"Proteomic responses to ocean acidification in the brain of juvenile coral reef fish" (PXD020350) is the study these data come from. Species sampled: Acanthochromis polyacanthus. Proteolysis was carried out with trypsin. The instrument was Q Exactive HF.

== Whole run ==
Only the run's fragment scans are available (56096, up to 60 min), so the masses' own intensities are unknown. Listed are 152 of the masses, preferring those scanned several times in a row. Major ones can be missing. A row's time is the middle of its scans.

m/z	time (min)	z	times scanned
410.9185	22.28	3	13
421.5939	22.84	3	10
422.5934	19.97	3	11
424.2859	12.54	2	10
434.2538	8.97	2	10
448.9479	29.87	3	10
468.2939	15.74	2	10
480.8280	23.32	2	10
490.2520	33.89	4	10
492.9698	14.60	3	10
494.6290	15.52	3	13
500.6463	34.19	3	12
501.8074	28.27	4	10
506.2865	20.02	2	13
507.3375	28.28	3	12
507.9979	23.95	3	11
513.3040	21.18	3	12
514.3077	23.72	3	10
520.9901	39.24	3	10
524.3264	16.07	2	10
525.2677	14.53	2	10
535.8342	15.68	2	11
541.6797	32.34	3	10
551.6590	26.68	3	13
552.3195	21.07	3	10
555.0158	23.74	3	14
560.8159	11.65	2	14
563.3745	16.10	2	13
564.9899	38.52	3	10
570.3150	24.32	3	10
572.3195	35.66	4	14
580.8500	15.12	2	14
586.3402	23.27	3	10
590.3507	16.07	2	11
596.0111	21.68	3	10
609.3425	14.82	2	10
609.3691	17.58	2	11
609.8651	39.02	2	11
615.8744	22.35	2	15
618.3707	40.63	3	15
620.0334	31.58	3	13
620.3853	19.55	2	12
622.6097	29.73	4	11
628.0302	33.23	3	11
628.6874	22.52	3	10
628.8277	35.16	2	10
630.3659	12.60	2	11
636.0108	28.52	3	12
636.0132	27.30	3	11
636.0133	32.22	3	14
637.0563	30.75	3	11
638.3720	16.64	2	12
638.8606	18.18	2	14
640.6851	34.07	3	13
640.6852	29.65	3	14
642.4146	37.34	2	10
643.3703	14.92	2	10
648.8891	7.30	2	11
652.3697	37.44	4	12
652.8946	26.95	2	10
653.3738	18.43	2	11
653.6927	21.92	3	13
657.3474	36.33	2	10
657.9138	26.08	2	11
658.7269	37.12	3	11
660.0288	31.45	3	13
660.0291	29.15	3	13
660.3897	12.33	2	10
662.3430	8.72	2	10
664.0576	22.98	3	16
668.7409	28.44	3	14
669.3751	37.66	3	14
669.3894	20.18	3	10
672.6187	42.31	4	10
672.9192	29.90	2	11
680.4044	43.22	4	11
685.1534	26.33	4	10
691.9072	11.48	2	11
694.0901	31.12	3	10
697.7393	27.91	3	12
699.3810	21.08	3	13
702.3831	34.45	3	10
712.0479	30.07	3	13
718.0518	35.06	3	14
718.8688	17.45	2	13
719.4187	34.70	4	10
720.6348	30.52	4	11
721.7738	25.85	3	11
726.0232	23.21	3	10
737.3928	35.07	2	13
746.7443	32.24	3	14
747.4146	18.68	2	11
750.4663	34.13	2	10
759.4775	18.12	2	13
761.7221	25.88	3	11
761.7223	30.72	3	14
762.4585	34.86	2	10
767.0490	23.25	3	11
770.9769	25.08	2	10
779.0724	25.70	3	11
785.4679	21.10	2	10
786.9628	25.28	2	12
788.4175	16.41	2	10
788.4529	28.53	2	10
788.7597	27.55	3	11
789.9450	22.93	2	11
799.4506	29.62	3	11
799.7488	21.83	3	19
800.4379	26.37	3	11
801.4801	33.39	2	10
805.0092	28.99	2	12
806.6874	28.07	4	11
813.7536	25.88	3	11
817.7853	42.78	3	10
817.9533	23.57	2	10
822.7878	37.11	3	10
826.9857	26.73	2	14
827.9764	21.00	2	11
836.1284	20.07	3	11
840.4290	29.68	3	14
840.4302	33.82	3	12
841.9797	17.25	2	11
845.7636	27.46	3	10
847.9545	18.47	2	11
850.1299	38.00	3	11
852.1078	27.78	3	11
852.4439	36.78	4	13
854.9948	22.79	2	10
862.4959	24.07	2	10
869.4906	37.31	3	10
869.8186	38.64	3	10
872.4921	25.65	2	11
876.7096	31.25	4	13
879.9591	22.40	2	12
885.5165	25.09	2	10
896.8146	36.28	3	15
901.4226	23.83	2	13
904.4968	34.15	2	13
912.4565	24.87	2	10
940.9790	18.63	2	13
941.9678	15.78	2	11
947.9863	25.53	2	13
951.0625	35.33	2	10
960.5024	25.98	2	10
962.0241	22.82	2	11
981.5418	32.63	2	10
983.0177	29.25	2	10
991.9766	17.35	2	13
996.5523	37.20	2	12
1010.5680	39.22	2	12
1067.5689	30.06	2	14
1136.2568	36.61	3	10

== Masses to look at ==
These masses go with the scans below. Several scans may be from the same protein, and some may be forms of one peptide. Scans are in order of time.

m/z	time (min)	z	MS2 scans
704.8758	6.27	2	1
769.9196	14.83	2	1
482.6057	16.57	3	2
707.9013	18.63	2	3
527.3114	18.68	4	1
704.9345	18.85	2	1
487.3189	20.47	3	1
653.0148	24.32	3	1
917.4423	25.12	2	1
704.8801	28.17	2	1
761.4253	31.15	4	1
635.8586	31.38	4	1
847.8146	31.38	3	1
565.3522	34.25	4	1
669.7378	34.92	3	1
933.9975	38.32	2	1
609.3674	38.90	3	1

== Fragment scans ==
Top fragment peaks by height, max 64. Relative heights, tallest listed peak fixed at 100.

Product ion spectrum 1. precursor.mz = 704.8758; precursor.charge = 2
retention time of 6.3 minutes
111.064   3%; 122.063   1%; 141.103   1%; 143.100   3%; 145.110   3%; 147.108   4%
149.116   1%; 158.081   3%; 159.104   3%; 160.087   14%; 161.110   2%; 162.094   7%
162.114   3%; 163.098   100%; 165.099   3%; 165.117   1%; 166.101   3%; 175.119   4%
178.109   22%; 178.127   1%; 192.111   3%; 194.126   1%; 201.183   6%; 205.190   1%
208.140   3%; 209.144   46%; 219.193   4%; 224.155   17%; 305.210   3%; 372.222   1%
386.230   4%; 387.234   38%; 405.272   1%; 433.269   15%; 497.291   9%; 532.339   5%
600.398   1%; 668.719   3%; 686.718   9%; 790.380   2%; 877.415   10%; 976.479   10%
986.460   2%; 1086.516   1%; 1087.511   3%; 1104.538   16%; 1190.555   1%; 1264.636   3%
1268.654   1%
Fragment annotation:
175.119  y1 +R
790.380  y8
877.415  y9 +S
976.479  y10 +V
433.269  b1 +[+304.2054]-Q
532.339  b2 +V
405.272  a1
305.210  whole tag
Peptide candidates:
1) [+304.2054]-QVSGGTNQTGR - 90%
Protein: Glutamate receptor (GRIN2A, A0A3Q1GU73)

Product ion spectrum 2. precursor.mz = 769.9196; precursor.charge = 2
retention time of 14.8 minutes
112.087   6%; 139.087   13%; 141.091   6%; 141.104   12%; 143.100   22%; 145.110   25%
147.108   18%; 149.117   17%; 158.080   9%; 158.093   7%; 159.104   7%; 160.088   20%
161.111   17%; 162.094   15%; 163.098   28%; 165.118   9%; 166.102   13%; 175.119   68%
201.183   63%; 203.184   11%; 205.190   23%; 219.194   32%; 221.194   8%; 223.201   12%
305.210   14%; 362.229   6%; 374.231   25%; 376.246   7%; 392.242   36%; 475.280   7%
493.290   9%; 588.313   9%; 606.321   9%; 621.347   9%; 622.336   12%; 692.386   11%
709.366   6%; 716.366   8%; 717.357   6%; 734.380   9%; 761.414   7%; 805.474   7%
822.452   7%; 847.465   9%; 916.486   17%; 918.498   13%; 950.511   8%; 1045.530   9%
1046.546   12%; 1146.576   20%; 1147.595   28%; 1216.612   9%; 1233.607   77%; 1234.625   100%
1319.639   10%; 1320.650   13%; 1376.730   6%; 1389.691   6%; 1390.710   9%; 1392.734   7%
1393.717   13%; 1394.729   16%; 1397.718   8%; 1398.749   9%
Fragment annotation:
175.119  y1 +R
606.321  y6
734.380  y7 +Q
847.465  y8 +L
918.498  y9 +A
1046.546  y10 +Q
1147.595  y11 +T
392.242  b1 +[+304.2054]-S
493.290  b2 +T
621.347  b3 +Q
692.386  b4 +A
805.474  b5 +L
158.093  y1-NH3
588.313  y6-H2O
716.366  y7-H2O
717.357  y7-NH3
475.280  b2-H2O
761.414  prec-NH3^2
112.087  imm(R-NH3)
305.210  whole tag
Peptide candidates:
1) [+304.2054]-STQALQSGSLSR - 90%
Protein: Hyperpolarization activated cyclic nucleotide-gated potassium channel 1 (A0A3Q1G559)
Likely co-fragmented peptide: [+304.2054]-STESLQANVQR, charge 2, m/z 768.92; its peaks: b3 622.336, b4 709.366, b5 822.452, b6 950.511

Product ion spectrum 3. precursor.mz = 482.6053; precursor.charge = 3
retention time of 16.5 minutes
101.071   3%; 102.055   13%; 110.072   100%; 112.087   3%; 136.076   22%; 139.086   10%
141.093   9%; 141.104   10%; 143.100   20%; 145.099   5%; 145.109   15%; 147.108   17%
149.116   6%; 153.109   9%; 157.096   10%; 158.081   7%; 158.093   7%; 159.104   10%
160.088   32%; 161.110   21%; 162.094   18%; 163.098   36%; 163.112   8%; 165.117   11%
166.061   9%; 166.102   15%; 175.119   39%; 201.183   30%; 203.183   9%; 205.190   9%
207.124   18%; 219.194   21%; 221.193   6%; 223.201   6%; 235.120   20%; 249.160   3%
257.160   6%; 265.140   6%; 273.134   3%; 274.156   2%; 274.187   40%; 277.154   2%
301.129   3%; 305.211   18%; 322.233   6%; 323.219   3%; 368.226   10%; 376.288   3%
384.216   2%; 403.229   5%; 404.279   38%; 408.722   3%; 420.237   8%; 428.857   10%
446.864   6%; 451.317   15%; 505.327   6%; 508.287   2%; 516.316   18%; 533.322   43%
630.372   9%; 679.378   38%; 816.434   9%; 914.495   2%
Fragment annotation:
175.119  y1 +R
274.187  y2 +V
403.229  y3 +E
516.316  y4 +I
679.378  y5 +Y
816.434  y6 +H
408.722  y6^2
404.279  b1 +[+304.2054]-V
533.322  b2 +E
630.372  b3 +P
384.216  b4^2 +H
158.093  y1-NH3
257.160  y2-NH3
376.288  a1
505.327  a2
207.124  PH-CO internal
235.120  PH internal
249.160  YI-CO internal
273.134  HY-CO internal
277.154  YI internal
301.129  HY internal
102.055  imm(E)
110.072  imm(H)
112.087  imm(R-NH3)
136.076  imm(Y)
305.211  whole tag
Peptide candidates:
1) [+304.2054]-VEPHYIEVR - 99%
Protein: Protocadherin gamma-C3 (A0A3Q1EQJ9)

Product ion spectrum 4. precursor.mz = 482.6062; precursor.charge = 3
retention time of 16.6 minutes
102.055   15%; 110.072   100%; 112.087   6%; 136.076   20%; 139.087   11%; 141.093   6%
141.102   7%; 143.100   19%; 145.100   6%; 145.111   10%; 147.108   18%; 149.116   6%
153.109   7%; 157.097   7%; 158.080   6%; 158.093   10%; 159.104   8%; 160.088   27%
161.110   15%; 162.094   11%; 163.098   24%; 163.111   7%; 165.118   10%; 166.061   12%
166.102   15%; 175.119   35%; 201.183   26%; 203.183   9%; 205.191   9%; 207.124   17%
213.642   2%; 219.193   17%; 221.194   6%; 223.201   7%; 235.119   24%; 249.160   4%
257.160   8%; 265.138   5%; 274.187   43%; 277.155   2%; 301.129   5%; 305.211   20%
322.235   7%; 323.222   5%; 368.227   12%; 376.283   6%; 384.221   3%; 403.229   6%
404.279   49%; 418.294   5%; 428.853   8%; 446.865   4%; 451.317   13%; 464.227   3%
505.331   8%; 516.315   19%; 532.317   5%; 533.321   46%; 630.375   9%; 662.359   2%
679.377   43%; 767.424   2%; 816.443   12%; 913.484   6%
The same precursor as scan 3 and at about the same time. The peaks in common include that scan's b3, b4^2, y1, y2, y3, y4, y5 and y6.
Fragment annotation:
175.119  y1 +R
274.187  y2 +V
403.229  y3 +E
516.315  y4 +I
679.377  y5 +Y
816.443  y6 +H
913.484  y7 +P
404.279  b1 +[+304.2054]-V
533.321  b2 +E
630.375  b3 +P
384.221  b4^2 +H
158.093  y1-NH3
257.160  y2-NH3
662.359  y5-NH3
376.283  a1
505.331  a2
207.124  PH-CO internal
235.119  PH internal
249.160  YI-CO internal
277.155  YI internal
301.129  HY internal
102.055  imm(E)
110.072  imm(H)
112.087  imm(R-NH3)
136.076  imm(Y)
305.211  whole tag
Peptide candidates:
1) [+304.2054]-VEPHYIEVR - 99%
Protein: Protocadherin gamma-C3 (A0A3Q1EQJ9)

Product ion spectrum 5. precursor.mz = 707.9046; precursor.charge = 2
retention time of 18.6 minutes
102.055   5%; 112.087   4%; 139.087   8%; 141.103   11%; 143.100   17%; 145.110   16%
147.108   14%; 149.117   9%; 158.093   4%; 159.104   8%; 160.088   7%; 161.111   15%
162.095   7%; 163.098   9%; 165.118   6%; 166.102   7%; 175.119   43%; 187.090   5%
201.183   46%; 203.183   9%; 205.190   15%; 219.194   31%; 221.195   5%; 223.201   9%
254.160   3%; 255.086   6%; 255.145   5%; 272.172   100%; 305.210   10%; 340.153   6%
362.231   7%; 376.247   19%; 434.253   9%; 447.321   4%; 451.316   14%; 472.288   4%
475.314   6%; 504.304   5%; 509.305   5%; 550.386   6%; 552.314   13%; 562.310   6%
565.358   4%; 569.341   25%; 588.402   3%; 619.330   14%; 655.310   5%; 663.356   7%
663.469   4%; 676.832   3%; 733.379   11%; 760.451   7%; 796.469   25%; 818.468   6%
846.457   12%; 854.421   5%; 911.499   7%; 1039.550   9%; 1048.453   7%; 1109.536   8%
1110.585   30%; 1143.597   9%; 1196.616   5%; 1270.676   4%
Fragment annotation:
175.119  y1 +R
472.288  y4 +PLS
569.341  y5 +P
796.469  y8 +GGI
911.499  y9 +D
1039.550  y10 +Q
376.247  b1 +[+304.2054]-A
504.304  b2 +Q
619.330  b3 +D
733.379  b5 +GG
846.457  b6 +I
158.093  y1-NH3
552.314  y5-NH3
818.468  a6
112.087  imm(R-NH3)
305.210  whole tag
Peptide candidates:
1) [+304.2054]-AQDGGIPPLSR - 90%
Protein: Protocadherin gamma-C3 (A0A3Q1EQJ9)

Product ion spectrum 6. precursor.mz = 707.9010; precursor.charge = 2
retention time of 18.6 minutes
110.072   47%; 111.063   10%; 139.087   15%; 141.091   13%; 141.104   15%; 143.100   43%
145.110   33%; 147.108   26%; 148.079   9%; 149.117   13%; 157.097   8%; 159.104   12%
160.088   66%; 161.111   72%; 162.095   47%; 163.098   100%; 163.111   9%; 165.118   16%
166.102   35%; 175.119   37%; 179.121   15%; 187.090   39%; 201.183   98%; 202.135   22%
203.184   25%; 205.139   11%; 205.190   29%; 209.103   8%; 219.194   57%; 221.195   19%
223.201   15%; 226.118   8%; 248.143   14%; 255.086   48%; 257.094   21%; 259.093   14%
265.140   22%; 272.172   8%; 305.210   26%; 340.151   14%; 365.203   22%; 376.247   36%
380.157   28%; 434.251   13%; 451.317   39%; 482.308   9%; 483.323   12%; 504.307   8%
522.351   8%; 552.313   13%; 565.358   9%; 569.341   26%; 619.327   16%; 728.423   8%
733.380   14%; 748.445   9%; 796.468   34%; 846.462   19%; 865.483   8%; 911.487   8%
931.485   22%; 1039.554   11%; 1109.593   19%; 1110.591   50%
Same precursor as scan 5 and at about the same time. The peaks in common include that scan's b2, b5, b6, y1, y5, y8, y9 and y10.
Fragment annotation:
175.119  y1 +R
569.341  y5
796.468  y8 +GGI
911.487  y9 +D
1039.554  y10 +Q
376.247  b1 +[+304.2054]-A
504.307  b2 +Q
733.380  b5 +DGG
846.462  b6 +I
552.313  y5-NH3
305.210  whole tag
Peptide candidates:
1) [+304.2054]-AQDGGIPPLSR - 90%
Protein: Protocadherin gamma-C3 (A0A3Q1EQJ9)

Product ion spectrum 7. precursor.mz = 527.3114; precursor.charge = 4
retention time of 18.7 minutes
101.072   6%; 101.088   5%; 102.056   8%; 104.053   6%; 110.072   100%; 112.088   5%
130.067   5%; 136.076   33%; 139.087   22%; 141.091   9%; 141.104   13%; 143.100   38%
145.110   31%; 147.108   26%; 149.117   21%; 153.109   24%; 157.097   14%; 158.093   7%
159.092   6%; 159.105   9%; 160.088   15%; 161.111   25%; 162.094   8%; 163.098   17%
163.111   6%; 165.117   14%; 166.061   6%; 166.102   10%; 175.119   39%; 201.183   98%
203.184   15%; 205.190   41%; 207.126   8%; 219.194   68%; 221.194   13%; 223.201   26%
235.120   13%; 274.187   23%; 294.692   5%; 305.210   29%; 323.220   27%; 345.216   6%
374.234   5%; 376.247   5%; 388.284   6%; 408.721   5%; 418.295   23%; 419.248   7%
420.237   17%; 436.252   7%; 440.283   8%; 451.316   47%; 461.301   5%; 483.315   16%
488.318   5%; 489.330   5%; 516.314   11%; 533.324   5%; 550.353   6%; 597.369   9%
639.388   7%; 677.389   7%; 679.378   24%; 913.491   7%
Compared with scan 4, the neutral mass is about 660.42 Da heavier. Shared peaks include scan 4's y1, y2, y4, y5 and y7.
Fragment annotation:
175.119  y1 +R
274.187  y2 +V
516.314  y4 +IE
679.378  y5 +Y
408.721  y6^2 +H
913.491  y7 +P
420.237  b1 +[+304.2054]-D
533.324  b2 +L
483.315  b3^2 +K[+304.2054]
597.369  b5^2 +VE
158.093  y1-NH3
102.056  imm(E)
110.072  imm(H)
112.088  imm(R-NH3)
136.076  imm(Y)
305.210  whole tag
Peptide candidates:
1) [+304.2054]-DLK[+304.2054]VEPHYIEVR - 99%
Protein: Protocadherin gamma-C3 (A0A3Q1EQJ9)

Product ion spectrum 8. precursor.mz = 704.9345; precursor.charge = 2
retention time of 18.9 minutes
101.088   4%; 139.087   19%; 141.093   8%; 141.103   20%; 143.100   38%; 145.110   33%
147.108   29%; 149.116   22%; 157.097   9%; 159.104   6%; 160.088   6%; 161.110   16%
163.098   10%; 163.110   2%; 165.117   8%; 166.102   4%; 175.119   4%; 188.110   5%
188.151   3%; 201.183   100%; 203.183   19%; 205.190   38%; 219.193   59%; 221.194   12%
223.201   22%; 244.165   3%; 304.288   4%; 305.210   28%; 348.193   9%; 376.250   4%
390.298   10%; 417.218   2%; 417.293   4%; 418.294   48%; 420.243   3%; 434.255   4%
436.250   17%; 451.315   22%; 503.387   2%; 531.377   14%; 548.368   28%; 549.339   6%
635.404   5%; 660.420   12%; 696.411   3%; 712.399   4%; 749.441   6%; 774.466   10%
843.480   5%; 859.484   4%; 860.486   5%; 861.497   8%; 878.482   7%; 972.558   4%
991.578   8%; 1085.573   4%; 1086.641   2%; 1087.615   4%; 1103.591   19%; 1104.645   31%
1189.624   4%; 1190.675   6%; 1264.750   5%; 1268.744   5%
Fragment annotation:
451.315  y1 +K[+304.2054]
548.368  y2 +P
635.404  y3 +S
749.441  y4 +N
878.482  y5 +E
418.294  b1 +[+304.2054]-L
531.377  b2 +L
660.420  b3 +E
774.466  b4 +N
861.497  b5 +S
843.480  b5-H2O
390.298  a1
503.387  a2
696.411  prec-NH3^2
305.210  whole tag
Peptide candidates:
1) [+304.2054]-LLENSPK[+304.2054] - 99%
Protein: Protocadherin gamma-C3 (A0A3Q1EQJ9)

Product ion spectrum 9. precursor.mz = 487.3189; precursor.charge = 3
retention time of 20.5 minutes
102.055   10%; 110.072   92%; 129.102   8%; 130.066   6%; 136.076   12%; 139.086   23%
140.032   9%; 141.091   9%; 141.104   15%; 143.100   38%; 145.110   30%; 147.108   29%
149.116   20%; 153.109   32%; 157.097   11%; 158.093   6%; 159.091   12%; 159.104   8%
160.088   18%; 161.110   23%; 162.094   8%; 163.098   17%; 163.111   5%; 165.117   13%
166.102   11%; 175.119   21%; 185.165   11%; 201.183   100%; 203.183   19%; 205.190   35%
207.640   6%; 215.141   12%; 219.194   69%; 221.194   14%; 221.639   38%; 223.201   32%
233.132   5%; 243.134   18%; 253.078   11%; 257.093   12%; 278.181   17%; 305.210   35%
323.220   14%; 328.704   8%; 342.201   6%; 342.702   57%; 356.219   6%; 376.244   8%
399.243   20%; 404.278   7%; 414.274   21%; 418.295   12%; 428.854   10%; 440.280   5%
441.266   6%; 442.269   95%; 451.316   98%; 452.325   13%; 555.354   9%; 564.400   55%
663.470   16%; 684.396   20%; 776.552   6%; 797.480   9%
Fragment annotation:
451.316  y1 +K[+304.2054]
564.400  y2 +L
663.470  y3 +V
776.552  y4 +L
442.269  b1 +[+304.2054]-H
221.639  b1^2
555.354  b2 +I
278.181  b2^2
684.396  b3 +E
342.702  b3^2
797.480  b4 +L
399.243  b4^2
414.274  a1
342.201  ELV internal
356.219  IEL internal
102.055  imm(E)
110.072  imm(H)
305.210  whole tag
Peptide candidates:
1) [+304.2054]-HIELVLK[+304.2054] - 99%
Protein: Protocadherin gamma-C3 (A0A3Q1EQJ9)

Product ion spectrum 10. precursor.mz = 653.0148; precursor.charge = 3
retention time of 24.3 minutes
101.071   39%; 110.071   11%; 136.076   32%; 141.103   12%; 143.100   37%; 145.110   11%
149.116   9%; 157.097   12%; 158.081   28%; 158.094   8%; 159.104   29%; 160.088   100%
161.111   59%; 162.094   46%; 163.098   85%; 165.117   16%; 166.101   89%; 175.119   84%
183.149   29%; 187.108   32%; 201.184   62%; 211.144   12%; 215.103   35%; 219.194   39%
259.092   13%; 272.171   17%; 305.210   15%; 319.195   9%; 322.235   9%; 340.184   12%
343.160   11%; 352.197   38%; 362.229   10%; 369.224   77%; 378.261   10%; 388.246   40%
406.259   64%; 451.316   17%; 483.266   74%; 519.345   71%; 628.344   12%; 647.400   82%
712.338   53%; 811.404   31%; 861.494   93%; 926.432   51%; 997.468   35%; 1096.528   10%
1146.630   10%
Fragment annotation:
175.119  y1 +R
272.171  y2 +P
369.224  y3 +P
483.266  y4 +N
712.338  y6 +ND
811.404  y7 +V
926.432  y8 +D
997.468  y9 +A
1096.528  y10 +V
406.259  b1 +[+304.2054]-T
519.345  b2 +I
647.400  b3 +Q
861.494  b5 +VD
1146.630  b8 +VAD
158.094  y1-NH3
352.197  y3-NH3
378.261  a1
187.108  VD-CO internal
215.103  VD internal
343.160  QVD internal
101.071  imm(Q)
305.210  whole tag
Peptide candidates:
1) [+304.2054]-TIQVDVADVNDNPPR - 99%
Protein: Protocadherin gamma-C3 (A0A3Q1EQJ9)

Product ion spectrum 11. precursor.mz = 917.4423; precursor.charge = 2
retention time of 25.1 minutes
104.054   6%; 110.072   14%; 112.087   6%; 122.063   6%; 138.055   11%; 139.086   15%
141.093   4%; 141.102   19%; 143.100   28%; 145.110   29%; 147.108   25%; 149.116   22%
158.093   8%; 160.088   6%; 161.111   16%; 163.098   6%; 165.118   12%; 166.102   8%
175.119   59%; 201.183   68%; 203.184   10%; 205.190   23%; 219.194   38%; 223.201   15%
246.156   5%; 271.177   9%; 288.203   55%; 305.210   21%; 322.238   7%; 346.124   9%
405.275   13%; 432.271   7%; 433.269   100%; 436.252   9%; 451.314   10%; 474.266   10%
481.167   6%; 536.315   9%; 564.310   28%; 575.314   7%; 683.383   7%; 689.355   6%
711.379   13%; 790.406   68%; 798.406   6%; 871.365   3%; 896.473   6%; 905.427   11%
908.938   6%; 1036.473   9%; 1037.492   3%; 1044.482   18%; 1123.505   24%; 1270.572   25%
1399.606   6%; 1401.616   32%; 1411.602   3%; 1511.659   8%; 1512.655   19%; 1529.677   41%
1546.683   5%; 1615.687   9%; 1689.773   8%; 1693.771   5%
Fragment annotation:
175.119  y1 +R
288.203  y2 +I
474.266  y4 +GE
575.314  y5 +T
689.355  y6 +N
790.406  y7 +T
905.427  y8 +D
1036.473  y9 +M
1123.505  y10 +S
1270.572  y11 +F
1401.616  y12 +M
433.269  b1 +[+304.2054]-Q
564.310  b2 +M
711.379  b3 +F
798.406  b4 +S
1044.482  b6 +MD
1546.683  b11
158.093  y1-NH3
271.177  y2-NH3
405.275  a1
536.315  a2
683.383  a3
104.054  imm(M)
112.087  imm(R-NH3)
305.210  whole tag
Peptide candidates:
1) [+304.2054]-QMFSMDTNTGEIR - 99%
Protein: Protocadherin gamma-C3 (A0A3Q1EQJ9)

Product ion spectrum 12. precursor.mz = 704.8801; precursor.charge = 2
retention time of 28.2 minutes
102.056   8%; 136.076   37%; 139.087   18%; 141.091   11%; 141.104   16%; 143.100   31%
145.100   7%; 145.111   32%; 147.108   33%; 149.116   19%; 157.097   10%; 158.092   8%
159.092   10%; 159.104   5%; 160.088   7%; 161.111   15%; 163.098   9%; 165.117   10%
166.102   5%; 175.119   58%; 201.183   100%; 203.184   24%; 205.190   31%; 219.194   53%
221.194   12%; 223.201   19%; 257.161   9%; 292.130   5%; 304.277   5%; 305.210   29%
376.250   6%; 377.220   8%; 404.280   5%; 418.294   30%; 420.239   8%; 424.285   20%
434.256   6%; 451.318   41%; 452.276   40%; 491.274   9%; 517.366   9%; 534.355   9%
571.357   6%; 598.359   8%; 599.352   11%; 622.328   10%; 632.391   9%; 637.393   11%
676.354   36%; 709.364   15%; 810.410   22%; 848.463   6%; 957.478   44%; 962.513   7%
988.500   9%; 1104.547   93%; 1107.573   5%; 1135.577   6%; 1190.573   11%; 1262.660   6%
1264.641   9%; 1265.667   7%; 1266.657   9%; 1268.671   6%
Fragment annotation:
175.119  y1 +R
622.328  y6
709.364  y7 +S
810.410  y8 +T
957.478  y9 +F
452.276  b1 +[+304.2054]-F
599.352  b2 +F
988.500  b7
1135.577  b8 +F
158.092  y1-NH3
257.161  y2-NH3
424.285  a1
571.357  a2
1107.573  a8
292.130  SGF internal
Peptide candidates:
1) [+304.2054]-FFTSGSGFVR - 99%
Protein: Protocadherin gamma-C3 (A0A3Q1EQJ9)

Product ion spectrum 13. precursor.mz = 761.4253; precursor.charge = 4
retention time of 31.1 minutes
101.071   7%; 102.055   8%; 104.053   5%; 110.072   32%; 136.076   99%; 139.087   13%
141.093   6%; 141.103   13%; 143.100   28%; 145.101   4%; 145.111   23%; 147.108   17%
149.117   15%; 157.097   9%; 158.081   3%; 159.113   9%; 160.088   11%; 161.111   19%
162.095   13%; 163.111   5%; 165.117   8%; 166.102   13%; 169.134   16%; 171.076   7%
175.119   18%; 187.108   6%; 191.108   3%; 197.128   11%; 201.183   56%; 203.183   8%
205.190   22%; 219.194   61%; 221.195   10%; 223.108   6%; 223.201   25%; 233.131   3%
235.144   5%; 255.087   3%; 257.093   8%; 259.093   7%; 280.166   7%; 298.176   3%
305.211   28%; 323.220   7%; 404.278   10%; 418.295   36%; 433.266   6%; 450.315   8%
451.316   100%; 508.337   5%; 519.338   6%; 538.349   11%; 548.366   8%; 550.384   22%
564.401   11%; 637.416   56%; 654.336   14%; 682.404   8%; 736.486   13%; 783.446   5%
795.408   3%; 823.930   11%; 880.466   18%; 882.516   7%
Fragment annotation:
451.316  y1 +K[+304.2054]
550.384  y2 +V
637.416  y3 +S
736.486  y4 +V
418.295  b1 +[+304.2054]-I
519.338  b2 +T
682.404  b3 +Y
783.446  b4 +T
882.516  b5 +V
795.408  b11^2
823.930  b12^2 +G
880.466  b13^2 +I
159.113  VS-CO internal
169.134  PV-CO internal
187.108  VS internal
197.128  PV internal
280.166  PVT-H2O internal
298.176  PVT internal
110.072  imm(H)
136.076  imm(Y)
305.211  whole tag
Peptide candidates:
1) [+304.2054]-ITYTVLNDNNHGIPVTSYVSVK[+304.2054] - 99%
Protein: Protocadherin gamma-C3 (A0A3Q1EQJ9)

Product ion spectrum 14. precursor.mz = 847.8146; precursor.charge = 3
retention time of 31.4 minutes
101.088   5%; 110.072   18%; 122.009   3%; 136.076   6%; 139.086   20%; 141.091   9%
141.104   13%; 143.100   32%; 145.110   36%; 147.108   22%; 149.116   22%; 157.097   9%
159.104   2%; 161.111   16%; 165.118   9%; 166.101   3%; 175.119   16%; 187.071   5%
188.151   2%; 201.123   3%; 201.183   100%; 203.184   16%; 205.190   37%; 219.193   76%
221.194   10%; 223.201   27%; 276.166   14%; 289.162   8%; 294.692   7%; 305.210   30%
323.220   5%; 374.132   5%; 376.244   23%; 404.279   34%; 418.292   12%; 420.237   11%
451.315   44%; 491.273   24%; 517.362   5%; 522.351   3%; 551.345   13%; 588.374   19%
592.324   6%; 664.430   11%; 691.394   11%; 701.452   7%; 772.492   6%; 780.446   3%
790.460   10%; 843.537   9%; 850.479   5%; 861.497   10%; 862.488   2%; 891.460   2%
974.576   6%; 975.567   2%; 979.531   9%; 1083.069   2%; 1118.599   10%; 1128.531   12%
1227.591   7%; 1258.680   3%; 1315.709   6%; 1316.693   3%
Fragment annotation:
451.315  y1 +K[+304.2054]
780.446  y5
1083.069  y18^2
376.244  b1 +[+304.2054]-A
491.273  b2 +D
592.324  b3 +T
691.394  b4 +V
790.460  b5 +V
861.497  b6 +A
974.576  b7 +L
979.531  b17-H2O^2
305.210  whole tag
Peptide candidates:
1) [+304.2054]-ADTVVALISVTDRDSGANK[+304.2054] via the M+1 peak - 98%
Protein: Protocadherin gamma-C3 (A0A3Q1EQJ9)

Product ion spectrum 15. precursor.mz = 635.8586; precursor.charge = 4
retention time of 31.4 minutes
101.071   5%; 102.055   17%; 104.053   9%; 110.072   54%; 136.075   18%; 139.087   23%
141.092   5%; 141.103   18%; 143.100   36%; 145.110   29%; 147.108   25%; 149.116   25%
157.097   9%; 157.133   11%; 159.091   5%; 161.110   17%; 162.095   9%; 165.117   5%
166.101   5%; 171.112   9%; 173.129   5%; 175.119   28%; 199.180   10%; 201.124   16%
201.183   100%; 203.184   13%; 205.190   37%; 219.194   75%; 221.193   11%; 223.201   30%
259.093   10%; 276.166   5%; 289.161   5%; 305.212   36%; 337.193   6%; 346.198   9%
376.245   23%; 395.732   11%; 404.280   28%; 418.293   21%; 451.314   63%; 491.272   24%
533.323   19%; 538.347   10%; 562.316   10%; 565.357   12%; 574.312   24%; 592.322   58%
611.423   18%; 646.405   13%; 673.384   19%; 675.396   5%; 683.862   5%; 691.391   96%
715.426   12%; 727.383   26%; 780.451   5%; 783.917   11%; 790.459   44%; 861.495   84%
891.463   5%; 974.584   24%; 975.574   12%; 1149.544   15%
Fragment annotation:
451.314  y1 +K[+304.2054]
565.357  y2 +N
780.451  y5 +SGA
683.862  y10^2
727.383  y11^2 +S
783.917  y12^2 +I
376.245  b1 +[+304.2054]-A
491.272  b2 +D
592.322  b3 +T
691.391  b4 +V
790.459  b5 +V
861.495  b6 +A
974.584  b7 +L
574.312  b3-H2O
673.384  b4-H2O
305.212  whole tag
Peptide candidates:
1) [+304.2054]-ADTVVALISVTDRDSGANK[+304.2054] - 99%
Protein: Protocadherin gamma-C3 (A0A3Q1EQJ9)

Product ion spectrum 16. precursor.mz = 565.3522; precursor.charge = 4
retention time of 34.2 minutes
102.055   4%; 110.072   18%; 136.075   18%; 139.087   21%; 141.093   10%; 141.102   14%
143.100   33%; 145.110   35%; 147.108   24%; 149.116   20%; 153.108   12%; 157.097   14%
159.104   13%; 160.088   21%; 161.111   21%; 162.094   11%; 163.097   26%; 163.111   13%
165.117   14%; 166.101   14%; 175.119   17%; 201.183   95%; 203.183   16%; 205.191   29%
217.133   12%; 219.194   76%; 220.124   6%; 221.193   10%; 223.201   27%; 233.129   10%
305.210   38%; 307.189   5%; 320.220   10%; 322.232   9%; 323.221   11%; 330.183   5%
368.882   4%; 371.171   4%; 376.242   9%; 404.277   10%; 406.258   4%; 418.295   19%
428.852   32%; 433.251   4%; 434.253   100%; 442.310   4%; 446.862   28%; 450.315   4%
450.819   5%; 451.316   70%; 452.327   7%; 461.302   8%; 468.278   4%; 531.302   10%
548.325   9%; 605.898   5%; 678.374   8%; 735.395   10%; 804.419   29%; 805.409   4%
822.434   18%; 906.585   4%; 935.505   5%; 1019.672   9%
Fragment annotation:
451.316  y1 +K[+304.2054]
442.310  y2^2 +K[+304.2054]
605.898  y5^2 +DVL
434.253  b1 +[+304.2054]-E
531.302  b2 +P
678.374  b3 +F
735.395  b4 +G
822.434  b5 +S
935.505  b6 +I
804.419  b5-H2O
406.258  a1
102.055  imm(E)
305.210  whole tag
Peptide candidates:
1) [+304.2054]-EPFGSILDVLK[+304.2054]K[+304.2054] - 99%
Protein: NAD(P)H-hydrate epimerase (APOA1BP, A0A3Q1F1H0)

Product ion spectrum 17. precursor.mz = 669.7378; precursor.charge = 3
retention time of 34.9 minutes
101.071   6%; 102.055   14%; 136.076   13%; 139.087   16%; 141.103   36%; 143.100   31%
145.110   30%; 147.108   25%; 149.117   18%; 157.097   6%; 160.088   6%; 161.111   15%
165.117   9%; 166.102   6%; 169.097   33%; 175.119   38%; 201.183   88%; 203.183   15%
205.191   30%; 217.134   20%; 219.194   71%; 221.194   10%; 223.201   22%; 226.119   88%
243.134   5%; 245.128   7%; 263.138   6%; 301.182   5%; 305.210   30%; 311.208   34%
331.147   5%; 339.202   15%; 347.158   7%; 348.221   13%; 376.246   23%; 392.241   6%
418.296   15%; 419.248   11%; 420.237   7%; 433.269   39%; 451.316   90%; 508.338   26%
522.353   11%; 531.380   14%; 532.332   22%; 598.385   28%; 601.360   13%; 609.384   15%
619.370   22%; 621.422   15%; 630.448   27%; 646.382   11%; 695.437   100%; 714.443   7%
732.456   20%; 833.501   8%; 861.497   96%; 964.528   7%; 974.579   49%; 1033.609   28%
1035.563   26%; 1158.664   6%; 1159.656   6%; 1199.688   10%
Fragment annotation:
451.316  y1 +K[+304.2054]
598.385  y2 +F
695.437  y3 +P
348.221  y3^2
433.269  b1 +[+304.2054]-Q
619.370  b3 +VS
732.456  b4 +L
861.497  b5 +E
974.579  b6 +I
1199.688  b9 +PAG
601.360  b3-H2O
714.443  b4-H2O
833.501  a5
226.119  PAG internal
339.202  IPAG internal
101.071  imm(Q)
102.055  imm(E)
305.210  whole tag
Peptide candidates:
1) [+304.2054]-QVSLEIPAGLPFK[+304.2054] - 99%
Protein: Protocadherin gamma-C3 (A0A3Q1EQJ9)

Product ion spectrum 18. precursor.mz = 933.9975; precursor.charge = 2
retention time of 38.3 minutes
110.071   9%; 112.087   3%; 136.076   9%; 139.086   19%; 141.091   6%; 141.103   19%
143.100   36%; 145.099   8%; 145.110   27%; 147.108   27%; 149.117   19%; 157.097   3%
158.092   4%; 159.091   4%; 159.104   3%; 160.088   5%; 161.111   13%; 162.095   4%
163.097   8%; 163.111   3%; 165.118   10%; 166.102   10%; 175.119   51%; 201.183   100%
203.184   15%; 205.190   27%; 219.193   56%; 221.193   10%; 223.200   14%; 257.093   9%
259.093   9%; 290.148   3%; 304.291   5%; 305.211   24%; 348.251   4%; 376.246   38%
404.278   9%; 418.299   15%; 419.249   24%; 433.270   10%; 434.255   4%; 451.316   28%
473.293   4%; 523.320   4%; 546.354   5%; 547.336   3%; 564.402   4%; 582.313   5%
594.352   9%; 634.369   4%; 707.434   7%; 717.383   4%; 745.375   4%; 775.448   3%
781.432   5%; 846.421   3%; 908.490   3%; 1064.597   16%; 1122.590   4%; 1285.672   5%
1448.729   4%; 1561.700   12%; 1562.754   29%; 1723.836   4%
Fragment annotation:
175.119  y1 +R
290.148  y2 +D
908.490  y8
1122.590  y10 +TL
1285.672  y11 +Y
1448.729  y12 +Y
419.249  b1 +[+304.2054]-N
582.313  b2 +Y
745.375  b3 +Y
846.421  b4 +T
158.092  y1-NH3
717.383  a3
112.087  imm(R-NH3)
136.076  imm(Y)
305.211  whole tag
Peptide candidates:
1) [+304.2054]-NYYTLVTSAFLDR - 90%
Protein: Protocadherin gamma-C3 (A0A3Q1EQJ9)

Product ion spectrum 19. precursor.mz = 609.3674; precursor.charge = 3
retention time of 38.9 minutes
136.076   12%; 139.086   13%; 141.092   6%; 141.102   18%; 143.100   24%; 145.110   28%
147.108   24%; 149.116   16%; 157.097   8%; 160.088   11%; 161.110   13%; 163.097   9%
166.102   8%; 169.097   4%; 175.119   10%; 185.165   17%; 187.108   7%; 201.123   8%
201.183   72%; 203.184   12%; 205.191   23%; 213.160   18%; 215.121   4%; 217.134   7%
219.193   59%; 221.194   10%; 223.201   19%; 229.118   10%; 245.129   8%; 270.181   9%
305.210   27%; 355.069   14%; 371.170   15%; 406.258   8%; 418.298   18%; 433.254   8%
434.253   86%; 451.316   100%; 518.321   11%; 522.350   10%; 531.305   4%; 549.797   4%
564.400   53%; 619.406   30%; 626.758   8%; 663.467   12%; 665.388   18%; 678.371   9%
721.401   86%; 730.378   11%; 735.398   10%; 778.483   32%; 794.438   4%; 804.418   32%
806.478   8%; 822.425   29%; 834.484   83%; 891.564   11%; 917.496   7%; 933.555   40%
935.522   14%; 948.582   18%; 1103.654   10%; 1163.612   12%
Relative to scan 16, the neutral mass is about 432.30 Da lighter. Recurring here: scan 16's b1, b2, b3, b4, b5, b6 and y1.
Fragment annotation:
451.316  y1 +K[+304.2054]
564.400  y2 +L
663.467  y3 +V
778.483  y4 +D
891.564  y5 +L
434.253  b1 +[+304.2054]-E
531.305  b2 +P
678.371  b3 +F
735.398  b4 +G
822.425  b5 +S
935.522  b6 +I
1163.612  b8 +LD
804.418  b5-H2O
917.496  b6-H2O
406.258  a1
305.210  whole tag
Peptide candidates:
1) [+304.2054]-EPFGSILDVLK[+304.2054] - 99%
Protein: NAD(P)H-hydrate epimerase (APOA1BP, A0A3Q1F1H0)

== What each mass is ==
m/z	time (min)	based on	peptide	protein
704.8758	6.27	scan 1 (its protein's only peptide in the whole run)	[+304.2054]-QVSGGTNQTGR	GRIN2A (rests on one peptide)
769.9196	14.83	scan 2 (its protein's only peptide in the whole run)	[+304.2054]-STQALQSGSLSR	Hyperpolarization activated cyclic nucleotide-gated potassium channel 1 (A0A3Q1G559) (rests on one peptide)
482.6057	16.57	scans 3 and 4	[+304.2054]-VEPHYIEVR	Protocadherin gamma-C3 (A0A3Q1EQJ9)
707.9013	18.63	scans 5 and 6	[+304.2054]-AQDGGIPPLSR	Protocadherin gamma-C3 (A0A3Q1EQJ9)
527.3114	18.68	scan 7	[+304.2054]-DLK[+304.2054]VEPHYIEVR	Protocadherin gamma-C3 (A0A3Q1EQJ9)
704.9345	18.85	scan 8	[+304.2054]-LLENSPK[+304.2054]	Protocadherin gamma-C3 (A0A3Q1EQJ9)
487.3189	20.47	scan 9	[+304.2054]-HIELVLK[+304.2054]	Protocadherin gamma-C3 (A0A3Q1EQJ9)
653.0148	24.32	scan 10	[+304.2054]-TIQVDVADVNDNPPR	Protocadherin gamma-C3 (A0A3Q1EQJ9)
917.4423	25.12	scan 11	[+304.2054]-QMFSMDTNTGEIR	Protocadherin gamma-C3 (A0A3Q1EQJ9)
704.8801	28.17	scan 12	[+304.2054]-FFTSGSGFVR	Protocadherin gamma-C3 (A0A3Q1EQJ9)
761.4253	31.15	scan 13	[+304.2054]-ITYTVLNDNNHGIPVTSYVSVK[+304.2054]	Protocadherin gamma-C3 (A0A3Q1EQJ9)
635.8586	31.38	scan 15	[+304.2054]-ADTVVALISVTDRDSGANK[+304.2054]	Protocadherin gamma-C3 (A0A3Q1EQJ9)
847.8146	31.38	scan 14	[+304.2054]-ADTVVALISVTDRDSGANK[+304.2054] via the M+1 peak	Protocadherin gamma-C3 (A0A3Q1EQJ9)
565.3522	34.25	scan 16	[+304.2054]-EPFGSILDVLK[+304.2054]K[+304.2054]	APOA1BP
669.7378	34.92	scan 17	[+304.2054]-QVSLEIPAGLPFK[+304.2054]	Protocadherin gamma-C3 (A0A3Q1EQJ9)
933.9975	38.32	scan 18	[+304.2054]-NYYTLVTSAFLDR	Protocadherin gamma-C3 (A0A3Q1EQJ9)
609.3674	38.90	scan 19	[+304.2054]-EPFGSILDVLK[+304.2054]	APOA1BP

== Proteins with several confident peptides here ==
- Scans 3, 4, 5, 6, 7, 8, 9, 10, 11, 12, 13, 14, 15, 17 and 18: 12 peptides of Protocadherin gamma-C3 (A0A3Q1EQJ9). These scans cover residues 192-198, 252-258, 292-304, 366-397, 403-415, 440-454, 490-511, 537-547, 769-780 and 824-833 of its 998 residues.
- Scans 16 and 19: 2 peptides of NAD(P)H-hydrate epimerase (APOA1BP, A0A3Q1F1H0). These scans cover residues 190-201 of its 279 residues.